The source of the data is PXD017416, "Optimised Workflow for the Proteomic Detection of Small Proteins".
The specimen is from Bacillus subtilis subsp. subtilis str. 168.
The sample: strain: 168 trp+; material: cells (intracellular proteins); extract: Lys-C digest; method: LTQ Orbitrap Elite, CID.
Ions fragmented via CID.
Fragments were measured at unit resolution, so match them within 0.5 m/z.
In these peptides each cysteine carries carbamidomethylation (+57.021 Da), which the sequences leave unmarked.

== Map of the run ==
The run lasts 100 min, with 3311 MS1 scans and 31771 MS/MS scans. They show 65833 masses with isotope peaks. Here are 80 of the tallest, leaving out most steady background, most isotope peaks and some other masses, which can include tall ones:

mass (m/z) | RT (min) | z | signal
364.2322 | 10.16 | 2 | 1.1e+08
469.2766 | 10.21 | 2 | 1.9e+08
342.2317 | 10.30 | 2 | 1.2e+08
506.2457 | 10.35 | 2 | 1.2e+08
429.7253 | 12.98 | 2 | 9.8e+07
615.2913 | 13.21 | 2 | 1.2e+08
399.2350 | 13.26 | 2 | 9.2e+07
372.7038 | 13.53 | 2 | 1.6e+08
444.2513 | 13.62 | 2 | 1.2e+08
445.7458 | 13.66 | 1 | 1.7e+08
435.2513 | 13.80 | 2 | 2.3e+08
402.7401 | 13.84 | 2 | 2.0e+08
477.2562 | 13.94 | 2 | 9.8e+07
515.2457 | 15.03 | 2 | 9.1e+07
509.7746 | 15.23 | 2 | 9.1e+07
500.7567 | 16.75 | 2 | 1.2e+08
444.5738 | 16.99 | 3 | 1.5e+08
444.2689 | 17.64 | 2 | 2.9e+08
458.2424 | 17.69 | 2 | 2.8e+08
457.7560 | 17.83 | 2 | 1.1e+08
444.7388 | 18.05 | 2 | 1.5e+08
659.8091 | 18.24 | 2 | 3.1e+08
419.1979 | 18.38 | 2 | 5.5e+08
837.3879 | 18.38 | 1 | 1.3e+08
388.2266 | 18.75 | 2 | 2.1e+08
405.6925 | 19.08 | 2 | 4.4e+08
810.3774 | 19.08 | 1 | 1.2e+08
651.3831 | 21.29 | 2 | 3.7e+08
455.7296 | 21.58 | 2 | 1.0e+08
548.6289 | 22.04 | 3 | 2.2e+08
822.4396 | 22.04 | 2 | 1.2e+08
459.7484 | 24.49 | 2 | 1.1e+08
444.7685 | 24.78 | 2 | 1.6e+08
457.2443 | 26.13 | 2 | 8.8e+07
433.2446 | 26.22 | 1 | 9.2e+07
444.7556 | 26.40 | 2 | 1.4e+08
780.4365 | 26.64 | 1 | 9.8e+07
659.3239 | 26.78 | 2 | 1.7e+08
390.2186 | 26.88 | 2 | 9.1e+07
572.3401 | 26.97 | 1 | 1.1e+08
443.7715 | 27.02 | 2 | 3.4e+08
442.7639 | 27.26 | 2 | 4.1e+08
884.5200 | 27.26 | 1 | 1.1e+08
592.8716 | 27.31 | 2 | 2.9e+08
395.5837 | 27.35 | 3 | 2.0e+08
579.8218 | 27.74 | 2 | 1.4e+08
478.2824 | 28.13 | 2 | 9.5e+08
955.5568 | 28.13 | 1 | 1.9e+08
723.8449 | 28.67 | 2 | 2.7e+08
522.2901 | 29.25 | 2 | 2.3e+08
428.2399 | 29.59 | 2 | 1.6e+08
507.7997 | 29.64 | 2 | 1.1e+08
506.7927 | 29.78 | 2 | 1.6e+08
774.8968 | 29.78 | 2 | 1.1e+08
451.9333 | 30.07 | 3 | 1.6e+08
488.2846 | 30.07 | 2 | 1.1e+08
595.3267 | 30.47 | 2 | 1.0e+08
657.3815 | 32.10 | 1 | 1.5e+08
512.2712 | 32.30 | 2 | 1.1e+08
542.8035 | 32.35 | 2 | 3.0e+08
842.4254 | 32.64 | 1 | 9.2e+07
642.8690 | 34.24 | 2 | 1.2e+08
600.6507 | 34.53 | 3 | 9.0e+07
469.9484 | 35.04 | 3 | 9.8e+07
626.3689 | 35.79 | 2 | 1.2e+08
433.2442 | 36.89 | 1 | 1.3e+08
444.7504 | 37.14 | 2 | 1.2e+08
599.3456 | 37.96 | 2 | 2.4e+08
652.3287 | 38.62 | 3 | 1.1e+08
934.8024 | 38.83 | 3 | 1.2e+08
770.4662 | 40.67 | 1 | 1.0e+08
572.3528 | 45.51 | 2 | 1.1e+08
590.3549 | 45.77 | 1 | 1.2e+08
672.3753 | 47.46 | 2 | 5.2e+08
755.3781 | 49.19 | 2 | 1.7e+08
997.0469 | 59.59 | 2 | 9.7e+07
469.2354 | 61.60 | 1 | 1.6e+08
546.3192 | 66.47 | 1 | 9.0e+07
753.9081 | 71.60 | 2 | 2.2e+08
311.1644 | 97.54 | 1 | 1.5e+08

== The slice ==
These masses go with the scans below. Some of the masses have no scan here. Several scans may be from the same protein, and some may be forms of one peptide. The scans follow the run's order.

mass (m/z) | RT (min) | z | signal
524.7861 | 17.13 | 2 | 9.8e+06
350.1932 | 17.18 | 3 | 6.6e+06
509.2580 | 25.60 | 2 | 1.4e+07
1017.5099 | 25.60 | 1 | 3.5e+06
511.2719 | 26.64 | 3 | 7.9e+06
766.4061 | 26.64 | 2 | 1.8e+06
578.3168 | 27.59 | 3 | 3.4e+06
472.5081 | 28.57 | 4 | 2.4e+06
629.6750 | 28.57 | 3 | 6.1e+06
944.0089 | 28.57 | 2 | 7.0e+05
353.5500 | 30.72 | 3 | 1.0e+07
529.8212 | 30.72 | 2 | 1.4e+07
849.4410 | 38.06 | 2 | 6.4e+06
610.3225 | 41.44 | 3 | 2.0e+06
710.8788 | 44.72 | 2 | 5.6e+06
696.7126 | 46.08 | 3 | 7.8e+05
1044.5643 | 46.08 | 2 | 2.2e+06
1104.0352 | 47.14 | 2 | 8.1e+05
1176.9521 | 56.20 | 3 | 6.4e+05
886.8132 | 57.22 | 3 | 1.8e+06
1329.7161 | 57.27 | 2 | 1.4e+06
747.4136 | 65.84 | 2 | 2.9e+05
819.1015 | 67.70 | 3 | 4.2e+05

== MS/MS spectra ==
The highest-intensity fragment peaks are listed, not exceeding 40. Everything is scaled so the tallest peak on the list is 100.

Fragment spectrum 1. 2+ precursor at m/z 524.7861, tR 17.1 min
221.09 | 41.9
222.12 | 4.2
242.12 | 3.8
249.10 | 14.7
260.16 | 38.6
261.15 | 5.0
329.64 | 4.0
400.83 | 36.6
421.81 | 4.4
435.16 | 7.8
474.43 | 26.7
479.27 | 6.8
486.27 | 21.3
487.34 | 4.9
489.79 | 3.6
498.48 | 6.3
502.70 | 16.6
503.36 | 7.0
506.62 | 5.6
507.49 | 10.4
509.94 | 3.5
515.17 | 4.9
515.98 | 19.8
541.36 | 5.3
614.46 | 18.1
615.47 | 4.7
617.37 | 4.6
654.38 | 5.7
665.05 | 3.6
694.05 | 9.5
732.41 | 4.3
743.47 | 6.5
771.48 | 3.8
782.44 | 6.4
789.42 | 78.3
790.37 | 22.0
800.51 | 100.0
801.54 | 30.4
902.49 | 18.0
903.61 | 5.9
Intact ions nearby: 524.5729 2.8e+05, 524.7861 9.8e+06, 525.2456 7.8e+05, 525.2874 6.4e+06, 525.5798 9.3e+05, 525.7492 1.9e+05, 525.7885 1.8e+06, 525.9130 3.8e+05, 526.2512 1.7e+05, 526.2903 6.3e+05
ID: TFGEKPELK
Assignment confidence: very strong, 99%
Alternative assignments: none in contention
From: Manganese catalase (ydbD, P80878) (or a close relative)
Annotated peaks:
y2+	260.16
y4+	486.27
y5+	614.46
y6+	743.47
y7+	800.51
y7++	400.83
y8++	474.43
b2+	249.10
b4+	435.16
b7+	789.42
b8+	902.49
y2-H2O+	242.12
y7-H2O+	782.44
b7-H2O+	771.48
a2+	221.09
prec-H2O++	515.98
y4+ isotope	487.34
y5+ isotope	615.47
b7+ isotope	790.37
y7+ isotope	801.54
b8+ isotope	903.61

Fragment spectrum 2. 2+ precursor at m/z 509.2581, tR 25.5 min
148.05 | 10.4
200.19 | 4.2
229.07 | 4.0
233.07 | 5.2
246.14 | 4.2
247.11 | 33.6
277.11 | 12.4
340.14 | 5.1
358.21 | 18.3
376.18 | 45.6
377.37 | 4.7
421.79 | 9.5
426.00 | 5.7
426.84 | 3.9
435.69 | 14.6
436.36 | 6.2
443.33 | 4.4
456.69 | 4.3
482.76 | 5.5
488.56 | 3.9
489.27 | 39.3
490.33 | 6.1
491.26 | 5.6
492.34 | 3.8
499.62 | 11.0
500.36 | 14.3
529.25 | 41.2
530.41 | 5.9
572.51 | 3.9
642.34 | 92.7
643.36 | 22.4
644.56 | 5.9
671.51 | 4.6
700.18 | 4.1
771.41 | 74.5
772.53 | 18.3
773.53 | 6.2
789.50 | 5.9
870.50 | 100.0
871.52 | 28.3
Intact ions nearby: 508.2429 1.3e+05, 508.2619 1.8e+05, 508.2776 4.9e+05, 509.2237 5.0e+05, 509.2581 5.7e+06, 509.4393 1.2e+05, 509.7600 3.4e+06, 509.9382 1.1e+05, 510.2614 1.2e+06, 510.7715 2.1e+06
ID: AKDDVIEVE
Assignment confidence: very strong, 99%
Alternative assignments: none in contention
From: Translation initiation factor IF-1 (infA, P20458)
Annotated peaks:
y1+	148.05
y2+	247.11
y3+	376.18
y4+	489.27
b2+	200.19
b5+	529.25
b6+	642.34
b7+	771.41
b8+	870.50
b8++	435.69
y2-H2O+	229.07
y3-H2O+	358.21
prec-H2O++	500.36
y3+ isotope	377.37
y4+ isotope	490.33
b5+ isotope	530.41
b6+ isotope	643.36
b7+ isotope	772.53
b8+ isotope	871.52

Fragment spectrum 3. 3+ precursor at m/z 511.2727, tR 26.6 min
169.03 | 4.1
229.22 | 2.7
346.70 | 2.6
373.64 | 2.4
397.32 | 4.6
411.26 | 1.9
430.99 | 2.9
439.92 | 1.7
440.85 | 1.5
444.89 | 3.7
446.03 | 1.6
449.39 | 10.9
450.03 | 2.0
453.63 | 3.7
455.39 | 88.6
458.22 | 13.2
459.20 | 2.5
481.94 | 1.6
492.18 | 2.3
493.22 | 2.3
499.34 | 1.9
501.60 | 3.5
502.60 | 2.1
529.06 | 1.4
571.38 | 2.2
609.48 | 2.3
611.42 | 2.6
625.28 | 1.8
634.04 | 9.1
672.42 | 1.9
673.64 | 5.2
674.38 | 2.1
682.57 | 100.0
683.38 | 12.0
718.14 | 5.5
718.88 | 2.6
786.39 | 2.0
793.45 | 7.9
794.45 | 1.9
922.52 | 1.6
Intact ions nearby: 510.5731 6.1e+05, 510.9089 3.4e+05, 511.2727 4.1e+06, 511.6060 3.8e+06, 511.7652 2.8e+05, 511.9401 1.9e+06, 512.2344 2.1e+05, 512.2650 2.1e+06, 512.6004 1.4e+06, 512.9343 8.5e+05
ID: PAPPFVHNTLPGRE
Assignment confidence: very strong, 99%
Alternative assignments: none in contention
From: Manganese catalase (ydbD, P80878)
Annotated peaks:
y4+	458.22
y5+	571.38
y7+	786.39
y11++	634.04
y12++	682.57
y12+++	455.39
y13++	718.14
b2+	169.03
b6+	609.48
b7++	373.64
b8++	430.99
y12-H2O+++	449.39
b5-H2O+	492.18
y4+ isotope	459.20

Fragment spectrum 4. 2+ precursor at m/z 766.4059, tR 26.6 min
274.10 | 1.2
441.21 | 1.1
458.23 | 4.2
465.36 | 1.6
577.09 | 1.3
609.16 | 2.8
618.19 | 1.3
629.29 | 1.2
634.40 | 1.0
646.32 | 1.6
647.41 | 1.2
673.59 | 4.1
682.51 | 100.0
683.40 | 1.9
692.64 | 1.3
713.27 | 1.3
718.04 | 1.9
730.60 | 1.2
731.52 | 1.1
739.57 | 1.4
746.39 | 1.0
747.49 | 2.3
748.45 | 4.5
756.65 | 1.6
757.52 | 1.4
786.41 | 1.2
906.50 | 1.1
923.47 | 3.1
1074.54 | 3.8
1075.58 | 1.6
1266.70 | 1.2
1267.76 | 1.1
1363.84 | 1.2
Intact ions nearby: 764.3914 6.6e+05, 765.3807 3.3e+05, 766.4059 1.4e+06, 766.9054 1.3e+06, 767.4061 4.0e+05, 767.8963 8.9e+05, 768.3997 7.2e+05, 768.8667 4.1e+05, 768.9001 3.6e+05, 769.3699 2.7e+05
Same neutral mass as scan 3, in a different charge state and at about the same time. Recurring here: that scan's b6+, y4+ and y12++.
ID: PAPPFVHNTLPGRE
Assignment confidence: very strong, 99%
Alternative assignments: none in contention
From: Manganese catalase (ydbD, P80878)
Annotated peaks:
y4+	458.23
y8+	923.47
y12++	682.51
b6+	609.16
b7+	746.39
b10+	1074.54
y12-H2O++	673.59
b10+ isotope	1075.58

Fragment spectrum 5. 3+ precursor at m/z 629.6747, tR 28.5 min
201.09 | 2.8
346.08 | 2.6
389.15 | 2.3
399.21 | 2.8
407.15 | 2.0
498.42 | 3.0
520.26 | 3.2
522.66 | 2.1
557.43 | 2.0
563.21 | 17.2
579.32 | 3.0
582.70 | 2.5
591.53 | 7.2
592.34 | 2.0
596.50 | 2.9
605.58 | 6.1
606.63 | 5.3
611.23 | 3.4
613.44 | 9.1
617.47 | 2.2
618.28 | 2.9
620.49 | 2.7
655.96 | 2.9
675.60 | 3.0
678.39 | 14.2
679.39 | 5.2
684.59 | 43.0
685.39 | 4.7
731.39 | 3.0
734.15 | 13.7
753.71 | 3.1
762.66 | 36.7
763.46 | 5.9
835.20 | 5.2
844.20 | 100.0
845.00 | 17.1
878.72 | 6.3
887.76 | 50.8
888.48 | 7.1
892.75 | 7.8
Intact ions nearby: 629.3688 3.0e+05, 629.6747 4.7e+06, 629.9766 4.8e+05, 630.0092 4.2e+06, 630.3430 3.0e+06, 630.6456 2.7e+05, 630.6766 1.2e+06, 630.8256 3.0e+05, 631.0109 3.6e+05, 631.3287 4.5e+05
ID: ISYGVGVERTFPVHTPK
Assignment confidence: very strong, 99%
Alternative assignments: none in contention
From: Large ribosomal subunit protein bL19 (rplS, O31742)
Annotated peaks:
y6+	678.39
y11++	655.96
y12++	684.59
y13++	734.15
y14++	762.66
y15++	844.20
y16++	887.76
b2+	201.09
b5+	520.26
b11++	605.58
b3-H2O+	346.08
y15+++ or y5-H2O+	563.21
y6+ isotope	679.39

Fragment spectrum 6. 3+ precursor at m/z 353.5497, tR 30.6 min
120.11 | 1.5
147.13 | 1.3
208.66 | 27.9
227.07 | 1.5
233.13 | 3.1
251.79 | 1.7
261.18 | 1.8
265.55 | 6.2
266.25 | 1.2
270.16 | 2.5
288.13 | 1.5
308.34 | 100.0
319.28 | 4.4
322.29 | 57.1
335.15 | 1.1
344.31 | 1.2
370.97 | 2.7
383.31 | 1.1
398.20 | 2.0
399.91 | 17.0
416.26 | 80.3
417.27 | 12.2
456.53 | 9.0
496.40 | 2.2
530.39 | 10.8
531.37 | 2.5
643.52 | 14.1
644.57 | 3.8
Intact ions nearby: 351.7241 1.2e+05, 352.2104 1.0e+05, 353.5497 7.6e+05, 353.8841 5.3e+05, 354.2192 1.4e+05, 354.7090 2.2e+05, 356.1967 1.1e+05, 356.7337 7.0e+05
ID: FIRILPGDK
Assignment confidence: very strong, 99%
Alternative assignments: none in contention
From: Translation initiation factor IF-1 (infA, P20458)
Annotated peaks:
y3+	319.28
y4+	416.26
y4++	208.66
y7++	399.91
y8++	456.53
b2+	261.18
b4+	530.39
b5+	643.52
b6++	370.97
y4-H2O+	398.20
a2+	233.13
b4+ isotope	531.37
b5+ isotope	644.57

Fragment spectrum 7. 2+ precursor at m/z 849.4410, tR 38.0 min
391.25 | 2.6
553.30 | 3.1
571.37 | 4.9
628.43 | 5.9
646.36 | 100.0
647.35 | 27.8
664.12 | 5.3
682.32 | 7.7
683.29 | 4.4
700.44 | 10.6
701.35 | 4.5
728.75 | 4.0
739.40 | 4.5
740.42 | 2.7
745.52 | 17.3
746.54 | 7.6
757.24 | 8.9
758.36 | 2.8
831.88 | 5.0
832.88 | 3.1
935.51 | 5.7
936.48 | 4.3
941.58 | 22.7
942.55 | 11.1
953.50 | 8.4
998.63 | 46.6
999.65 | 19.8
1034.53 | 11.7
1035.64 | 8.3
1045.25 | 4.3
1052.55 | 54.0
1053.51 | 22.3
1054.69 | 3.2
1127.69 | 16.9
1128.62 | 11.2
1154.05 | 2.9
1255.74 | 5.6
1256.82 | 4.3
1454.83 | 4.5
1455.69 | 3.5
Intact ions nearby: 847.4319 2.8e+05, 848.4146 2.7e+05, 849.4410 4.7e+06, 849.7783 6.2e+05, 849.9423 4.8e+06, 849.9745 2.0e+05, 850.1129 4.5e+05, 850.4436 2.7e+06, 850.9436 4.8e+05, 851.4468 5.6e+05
ID: ELEAQEGPVVPGTFPK
Assignment confidence: very strong, 99%
Alternative assignments: none in contention
From: Manganese catalase (ydbD, P80878) (or a close relative)
Annotated peaks:
y3+	391.25
y6+	646.36
y7+	745.52
y9+	941.58
y10+	998.63
y11+	1127.69
y12+	1255.74
y13++	664.12
b5+	571.37
b6+	700.44
b7+	757.24
b9+	953.50
b10+	1052.55
b14+	1454.83
b5-H2O+	553.30
b6-H2O+	682.32
b7-H2O+	739.40
b9-H2O+	935.51
b10-H2O+	1034.53
y6+ isotope	647.35
b6+ isotope	701.35
y7+ isotope	746.54
b7+ isotope	758.36
y9+ isotope	942.55
y10+ isotope	999.65
b10-H2O+ isotope	1035.64
b10+ isotope	1053.51
y11+ isotope	1128.62
y12+ isotope	1256.82
b14+ isotope	1455.69

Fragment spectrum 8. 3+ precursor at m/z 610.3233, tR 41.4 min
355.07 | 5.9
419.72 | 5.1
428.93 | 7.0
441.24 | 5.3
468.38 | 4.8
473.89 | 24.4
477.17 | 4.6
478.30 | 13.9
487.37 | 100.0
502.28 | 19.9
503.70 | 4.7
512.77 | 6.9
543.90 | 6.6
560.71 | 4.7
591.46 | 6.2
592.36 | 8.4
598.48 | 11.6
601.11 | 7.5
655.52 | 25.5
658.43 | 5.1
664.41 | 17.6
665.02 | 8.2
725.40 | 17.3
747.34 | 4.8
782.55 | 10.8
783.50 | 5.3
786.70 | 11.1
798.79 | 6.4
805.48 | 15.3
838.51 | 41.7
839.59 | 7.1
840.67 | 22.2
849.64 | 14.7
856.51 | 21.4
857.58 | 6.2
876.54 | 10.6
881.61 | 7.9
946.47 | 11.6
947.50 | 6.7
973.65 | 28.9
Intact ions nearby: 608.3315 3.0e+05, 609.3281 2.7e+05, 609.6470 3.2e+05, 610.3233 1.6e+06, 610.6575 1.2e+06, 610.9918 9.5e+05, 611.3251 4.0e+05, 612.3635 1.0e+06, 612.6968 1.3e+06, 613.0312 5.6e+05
ID: EQLRTDLPAFRPGDTL
Assignment confidence: very strong, 99%
Alternative assignments: none in contention
From: Large ribosomal subunit protein bL19 (rplS, O31742)
Annotated peaks:
y5+	502.28
y6+	658.43
y7+	805.48
y8+	876.54
y9+	973.65
y9++	487.37
y10++	543.90
y14++	786.70
b7+	856.51
b7++	428.93
b9++	512.77
b11++	664.41
b15++	849.64
y9-H2O++	478.30
y11-H2O++	592.36
b6-H2O+	725.40
b7-H2O+	838.51
b8-H2O++	468.38
b11-H2O++	655.52
b15-H2O++	840.67
b7-H2O+ isotope	839.59
b7+ isotope	857.58

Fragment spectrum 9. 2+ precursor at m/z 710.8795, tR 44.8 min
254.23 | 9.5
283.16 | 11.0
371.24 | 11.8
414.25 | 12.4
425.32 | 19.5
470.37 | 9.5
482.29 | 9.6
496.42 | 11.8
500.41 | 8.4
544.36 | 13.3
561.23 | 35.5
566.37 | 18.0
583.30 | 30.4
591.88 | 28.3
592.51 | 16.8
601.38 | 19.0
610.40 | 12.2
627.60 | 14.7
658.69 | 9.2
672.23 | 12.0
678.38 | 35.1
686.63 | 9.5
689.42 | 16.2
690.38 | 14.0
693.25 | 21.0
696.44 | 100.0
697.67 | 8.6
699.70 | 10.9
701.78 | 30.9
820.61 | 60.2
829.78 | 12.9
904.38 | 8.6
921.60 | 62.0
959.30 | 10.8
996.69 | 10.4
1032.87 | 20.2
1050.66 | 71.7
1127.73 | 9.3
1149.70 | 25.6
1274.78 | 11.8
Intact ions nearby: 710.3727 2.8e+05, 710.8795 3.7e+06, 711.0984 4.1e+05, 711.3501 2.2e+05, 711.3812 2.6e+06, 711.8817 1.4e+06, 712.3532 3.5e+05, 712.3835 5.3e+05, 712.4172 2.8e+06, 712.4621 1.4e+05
ID: GTIVETLPNAMFK
Assignment confidence: very strong, 99%
Alternative assignments: none in contention
From: Translation initiation factor IF-1 (infA, P20458)
Annotated peaks:
y3+	425.32
y4+	496.42
y5+	610.40
y7+	820.61
y8+	921.60
y9+	1050.66
y10+	1149.70
b4+	371.24
b5+	500.41
b6+	601.38
b10+	996.69
b11+	1127.73
b12+	1274.78
y6-H2O+	689.42
y10-H2O++	566.37
b3-H2O+	254.23
b5-H2O+	482.29
b6-H2O+	583.30
b7-H2O+	696.44
prec-H2O++	701.78

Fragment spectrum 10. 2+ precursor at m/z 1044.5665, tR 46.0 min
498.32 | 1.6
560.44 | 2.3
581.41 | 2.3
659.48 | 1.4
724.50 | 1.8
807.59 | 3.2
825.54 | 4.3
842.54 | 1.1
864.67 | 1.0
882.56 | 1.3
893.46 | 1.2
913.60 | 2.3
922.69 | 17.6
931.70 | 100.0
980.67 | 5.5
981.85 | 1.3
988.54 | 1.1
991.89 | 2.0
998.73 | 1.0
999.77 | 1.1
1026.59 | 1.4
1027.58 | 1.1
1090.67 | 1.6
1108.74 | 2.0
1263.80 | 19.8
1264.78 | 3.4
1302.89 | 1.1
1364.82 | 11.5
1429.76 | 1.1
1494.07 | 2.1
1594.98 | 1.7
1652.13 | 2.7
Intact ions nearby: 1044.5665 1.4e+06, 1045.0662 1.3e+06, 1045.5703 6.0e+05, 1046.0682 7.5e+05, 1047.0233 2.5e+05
ID: IIPIGTETPSVSAYVADVQK
Assignment confidence: very strong, 99%
Alternative assignments: none in contention
From: UPF0045 protein YqgV (yqgV, P54499)
Annotated peaks:
y5+	560.44
y6+	659.48
y9+	980.67
y12+	1263.80
y13+	1364.82
y16+	1652.13
y18++	931.70
b7+	724.50
b8+	825.54
b9+	922.69
b11+	1108.74
b8-H2O+	807.59
y9+ isotope	981.85
y12+ isotope	1264.78

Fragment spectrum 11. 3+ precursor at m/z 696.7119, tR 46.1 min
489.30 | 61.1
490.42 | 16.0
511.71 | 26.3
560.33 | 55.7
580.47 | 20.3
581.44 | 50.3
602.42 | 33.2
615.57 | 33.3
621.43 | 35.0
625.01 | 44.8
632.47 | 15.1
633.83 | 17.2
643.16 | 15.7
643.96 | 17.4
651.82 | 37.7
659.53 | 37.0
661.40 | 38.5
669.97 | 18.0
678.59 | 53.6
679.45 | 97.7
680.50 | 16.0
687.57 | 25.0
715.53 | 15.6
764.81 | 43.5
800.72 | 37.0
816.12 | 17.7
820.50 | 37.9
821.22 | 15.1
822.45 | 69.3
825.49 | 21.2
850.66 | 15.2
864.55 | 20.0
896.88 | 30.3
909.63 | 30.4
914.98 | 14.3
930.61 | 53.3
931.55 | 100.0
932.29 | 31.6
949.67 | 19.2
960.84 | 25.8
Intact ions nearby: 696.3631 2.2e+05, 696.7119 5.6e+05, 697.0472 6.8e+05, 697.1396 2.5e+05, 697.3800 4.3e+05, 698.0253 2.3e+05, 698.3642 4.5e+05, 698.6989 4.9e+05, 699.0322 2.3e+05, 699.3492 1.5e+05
Same neutral mass as scan 10, in a different charge state and at about the same time. The peaks in common include scan 10's b8+, y5+, y6+ and y18++.
ID: IIPIGTETPSVSAYVADVQK
Assignment confidence: strong, 90%
Alternative assignments: none in contention
From: UPF0045 protein YqgV (yqgV, P54499)
Annotated peaks:
y4+	489.30
y5+	560.33
y6+	659.53
y7+	822.45
y12++	632.47
y18++	931.55
b8+	825.49
b13++	633.83
b14++	715.53
b15++	764.81
b16++	800.72
b13-H2O++	625.01
y4+ isotope	490.42

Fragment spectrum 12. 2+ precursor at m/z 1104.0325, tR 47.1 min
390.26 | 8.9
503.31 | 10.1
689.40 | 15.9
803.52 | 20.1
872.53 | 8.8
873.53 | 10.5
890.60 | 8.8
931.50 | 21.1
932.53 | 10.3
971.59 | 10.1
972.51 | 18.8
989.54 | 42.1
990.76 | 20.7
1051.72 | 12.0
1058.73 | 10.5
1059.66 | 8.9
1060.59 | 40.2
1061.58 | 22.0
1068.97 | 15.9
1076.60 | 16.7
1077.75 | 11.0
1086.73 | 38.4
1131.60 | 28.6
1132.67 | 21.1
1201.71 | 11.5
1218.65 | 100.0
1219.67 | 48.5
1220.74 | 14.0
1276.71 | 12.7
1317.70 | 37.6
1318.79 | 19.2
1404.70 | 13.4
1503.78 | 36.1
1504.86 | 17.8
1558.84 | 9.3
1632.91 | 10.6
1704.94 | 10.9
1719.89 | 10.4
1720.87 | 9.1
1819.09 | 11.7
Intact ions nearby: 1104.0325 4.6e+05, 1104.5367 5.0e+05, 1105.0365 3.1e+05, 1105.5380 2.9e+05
ID: LINFSEGEVSAEQNWLNEK
Assignment confidence: very strong, 99%
Alternative assignments: none in contention
From: Manganese catalase (ydbD, P80878)
Annotated peaks:
y3+	390.26
y4+	503.31
y5+	689.40
y6+	803.52
y7+	931.50
y8+	1060.59
y9+	1131.60
y10+	1218.65
y11+	1317.70
y13+	1503.78
y14+	1632.91
y15+	1719.89
b8+	890.60
b9+	989.54
b10+	1076.60
b12+	1276.71
b13+	1404.70
b15+	1704.94
y10-NH3+	1201.71
b8-H2O+	872.53
b8-NH3+	873.53
b9-H2O+	971.59
b9-NH3+	972.51
y7+ isotope	932.53
y8+ isotope	1061.58
b10+ isotope	1077.75
y9+ isotope	1132.67
y10+ isotope	1219.67
y11+ isotope	1318.79
y13+ isotope	1504.86
y15+ isotope	1720.87

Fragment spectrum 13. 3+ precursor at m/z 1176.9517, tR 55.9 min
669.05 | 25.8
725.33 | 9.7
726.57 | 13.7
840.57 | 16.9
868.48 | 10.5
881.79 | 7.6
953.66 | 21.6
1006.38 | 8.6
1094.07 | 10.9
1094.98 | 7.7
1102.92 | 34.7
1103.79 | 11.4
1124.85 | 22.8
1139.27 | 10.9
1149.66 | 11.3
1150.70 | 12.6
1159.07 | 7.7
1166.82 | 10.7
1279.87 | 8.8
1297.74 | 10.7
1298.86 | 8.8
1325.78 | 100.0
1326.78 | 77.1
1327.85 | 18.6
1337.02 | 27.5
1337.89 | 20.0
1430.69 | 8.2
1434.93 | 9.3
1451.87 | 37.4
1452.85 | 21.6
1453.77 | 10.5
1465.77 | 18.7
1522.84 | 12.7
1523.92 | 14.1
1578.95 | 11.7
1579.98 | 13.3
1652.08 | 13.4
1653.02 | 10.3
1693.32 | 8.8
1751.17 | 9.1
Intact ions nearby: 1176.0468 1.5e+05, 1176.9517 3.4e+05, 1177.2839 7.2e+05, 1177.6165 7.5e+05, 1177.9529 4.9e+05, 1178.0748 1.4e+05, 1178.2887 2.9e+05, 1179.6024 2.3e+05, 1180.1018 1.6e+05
ID: no reliable match

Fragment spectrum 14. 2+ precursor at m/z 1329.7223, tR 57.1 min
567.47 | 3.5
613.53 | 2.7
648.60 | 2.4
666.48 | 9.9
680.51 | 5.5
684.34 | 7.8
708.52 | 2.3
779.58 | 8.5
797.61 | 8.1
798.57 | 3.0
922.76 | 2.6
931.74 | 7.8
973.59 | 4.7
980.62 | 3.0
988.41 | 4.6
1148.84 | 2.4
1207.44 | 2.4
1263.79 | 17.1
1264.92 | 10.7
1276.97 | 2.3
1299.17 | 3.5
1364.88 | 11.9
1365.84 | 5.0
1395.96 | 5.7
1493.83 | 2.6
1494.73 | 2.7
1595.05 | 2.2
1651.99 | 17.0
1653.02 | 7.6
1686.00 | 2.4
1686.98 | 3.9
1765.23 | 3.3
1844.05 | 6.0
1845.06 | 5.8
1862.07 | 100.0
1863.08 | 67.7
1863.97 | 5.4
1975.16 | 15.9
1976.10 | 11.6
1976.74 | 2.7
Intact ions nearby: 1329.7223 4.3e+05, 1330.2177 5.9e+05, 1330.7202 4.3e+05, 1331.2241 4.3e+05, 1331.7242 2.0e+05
Compared with scan 10, the neutral mass is about 570.31 Da heavier. Recurring here: scan 10's y9+, y12+, y13+, y16+ and y18++. Moved by the same mass: scan 10's b8+ to 1395.96 (b14+ here).
ID: AIADVTIIPIGTETPSVSAYVADVQK
Assignment confidence: strong, 90%
Alternative assignments: none in contention
From: UPF0045 protein YqgV (yqgV, P54499)
Annotated peaks:
y9+	980.62
y12+	1263.79
y13+	1364.88
y14+	1493.83
y15+	1595.05
y16+	1651.99
y18+	1862.07
y18++	931.74
y19+	1975.16
y19++	988.41
b8+	797.61
b14+	1395.96
y18-H2O+	1844.05
y18-H2O++	922.76
b7-H2O+	666.48
b8-H2O+	779.58
b13-H2O+	1276.97
b8+ isotope	798.57
y12+ isotope	1264.92
y13+ isotope	1365.84
y14+ isotope	1494.73
y16+ isotope	1653.02
y18+ isotope	1863.08
y19+ isotope	1976.10

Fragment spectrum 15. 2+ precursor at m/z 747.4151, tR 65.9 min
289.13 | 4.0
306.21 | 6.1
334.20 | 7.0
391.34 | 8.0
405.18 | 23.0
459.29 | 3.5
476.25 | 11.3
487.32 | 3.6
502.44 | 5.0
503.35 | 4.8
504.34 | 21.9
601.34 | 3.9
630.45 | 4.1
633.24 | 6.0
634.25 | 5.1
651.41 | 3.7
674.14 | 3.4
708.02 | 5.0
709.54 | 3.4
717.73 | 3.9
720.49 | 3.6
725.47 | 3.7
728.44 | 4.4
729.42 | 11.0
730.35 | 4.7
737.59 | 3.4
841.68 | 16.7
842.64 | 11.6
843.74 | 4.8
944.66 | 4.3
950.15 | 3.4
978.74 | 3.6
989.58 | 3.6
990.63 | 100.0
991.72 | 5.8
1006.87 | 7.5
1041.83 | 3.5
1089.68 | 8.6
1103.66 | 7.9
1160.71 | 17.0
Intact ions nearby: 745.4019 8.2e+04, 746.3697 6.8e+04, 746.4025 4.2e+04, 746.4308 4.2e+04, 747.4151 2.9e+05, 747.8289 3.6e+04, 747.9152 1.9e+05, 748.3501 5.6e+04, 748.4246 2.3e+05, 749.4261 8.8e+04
ID: WFAVPEFIIPFK
Assignment confidence: very strong, 98%
Alternative assignments: none in contention
From: Uracil permease (pyrP, P39766)
Annotated peaks:
y3+	391.34
y8+	990.63
y9+	1089.68
y10+	1160.71
b2+	334.20
b3+	405.18
b5+	601.34
b9+	1103.66
a2+	306.21
a4+	476.25
b4+ or y4+	504.34
y8+ isotope	991.72

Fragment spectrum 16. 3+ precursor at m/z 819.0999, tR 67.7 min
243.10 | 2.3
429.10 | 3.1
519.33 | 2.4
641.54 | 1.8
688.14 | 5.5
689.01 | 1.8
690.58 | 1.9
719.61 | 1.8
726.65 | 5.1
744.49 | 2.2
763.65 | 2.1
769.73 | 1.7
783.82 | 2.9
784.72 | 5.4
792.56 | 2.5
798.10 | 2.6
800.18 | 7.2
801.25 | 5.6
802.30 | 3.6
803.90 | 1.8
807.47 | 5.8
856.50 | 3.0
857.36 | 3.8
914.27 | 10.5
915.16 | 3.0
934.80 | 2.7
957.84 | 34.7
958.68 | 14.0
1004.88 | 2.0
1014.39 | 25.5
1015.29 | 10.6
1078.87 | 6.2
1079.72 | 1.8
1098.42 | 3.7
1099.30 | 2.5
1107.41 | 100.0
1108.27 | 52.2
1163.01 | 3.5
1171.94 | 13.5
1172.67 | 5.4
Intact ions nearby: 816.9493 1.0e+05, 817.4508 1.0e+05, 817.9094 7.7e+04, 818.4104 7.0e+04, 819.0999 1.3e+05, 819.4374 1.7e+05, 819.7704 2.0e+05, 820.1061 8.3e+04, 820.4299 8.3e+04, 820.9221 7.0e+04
ID: IEGELSDLFAVIQAIHEAPFQK
Assignment confidence: very strong, 99%
Alternative assignments: none in contention
From: UPF0045 protein YqgV (yqgV, P54499)
Annotated peaks:
y4+	519.33
y13++	726.65
y16++	914.27
y17++	957.84
y18++	1014.39
y19++	1078.87
y20++	1107.41
y21++	1171.94
b2+	243.10
b4+	429.10
b8+	857.36

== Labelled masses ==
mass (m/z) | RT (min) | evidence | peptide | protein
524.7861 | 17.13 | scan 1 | TFGEKPELK | ydbD (or a close relative)
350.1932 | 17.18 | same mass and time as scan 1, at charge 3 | TFGEKPELK | ydbD (or a close relative)
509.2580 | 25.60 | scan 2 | AKDDVIEVE | infA
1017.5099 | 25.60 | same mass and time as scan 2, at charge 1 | AKDDVIEVE | infA
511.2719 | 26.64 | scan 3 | PAPPFVHNTLPGRE | ydbD
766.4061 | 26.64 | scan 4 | PAPPFVHNTLPGRE | ydbD
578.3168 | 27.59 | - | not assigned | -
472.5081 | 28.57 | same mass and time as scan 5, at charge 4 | ISYGVGVERTFPVHTPK | rplS
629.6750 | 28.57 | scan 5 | ISYGVGVERTFPVHTPK | rplS
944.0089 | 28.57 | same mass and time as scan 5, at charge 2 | ISYGVGVERTFPVHTPK | rplS
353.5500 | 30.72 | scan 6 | FIRILPGDK | infA
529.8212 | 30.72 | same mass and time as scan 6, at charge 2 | FIRILPGDK | infA
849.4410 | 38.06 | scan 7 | ELEAQEGPVVPGTFPK | ydbD (or a close relative)
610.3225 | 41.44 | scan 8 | EQLRTDLPAFRPGDTL | rplS
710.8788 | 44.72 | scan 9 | GTIVETLPNAMFK | infA
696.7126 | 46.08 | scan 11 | IIPIGTETPSVSAYVADVQK | yqgV
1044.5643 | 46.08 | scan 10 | IIPIGTETPSVSAYVADVQK | yqgV
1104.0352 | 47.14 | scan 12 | LINFSEGEVSAEQNWLNEK | ydbD
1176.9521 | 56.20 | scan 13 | not assigned | -
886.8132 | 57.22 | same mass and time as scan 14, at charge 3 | AIADVTIIPIGTETPSVSAYVADVQK | yqgV
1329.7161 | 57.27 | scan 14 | AIADVTIIPIGTETPSVSAYVADVQK | yqgV
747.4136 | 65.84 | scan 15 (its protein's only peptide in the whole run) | WFAVPEFIIPFK | pyrP (rests on one peptide)
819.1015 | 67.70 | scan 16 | IEGELSDLFAVIQAIHEAPFQK | yqgV

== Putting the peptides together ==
- Scans 1, 3, 4, 7 and 12: 4 peptides of Manganese catalase (ydbD, P80878). These scans cover residues 192-207, 218-236 and 251-273 of its 273 residues. 2 of the peptides could also come from a close relative.
- Scans 2, 6 and 9: 3 peptides of Translation initiation factor IF-1 (infA, P20458). These scans cover residues 2-23 and 44-52 of its 72 residues.
- Scans 5 and 8: 2 peptides of Large ribosomal subunit protein bL19 (rplS, O31742). These scans cover residues 11-26 and 64-80 of its 115 residues.
- Scans 10, 11, 14 and 16: 3 peptides of UPF0045 protein YqgV (yqgV, P54499). These scans cover residues 2-27 and 49-70 of its 104 residues.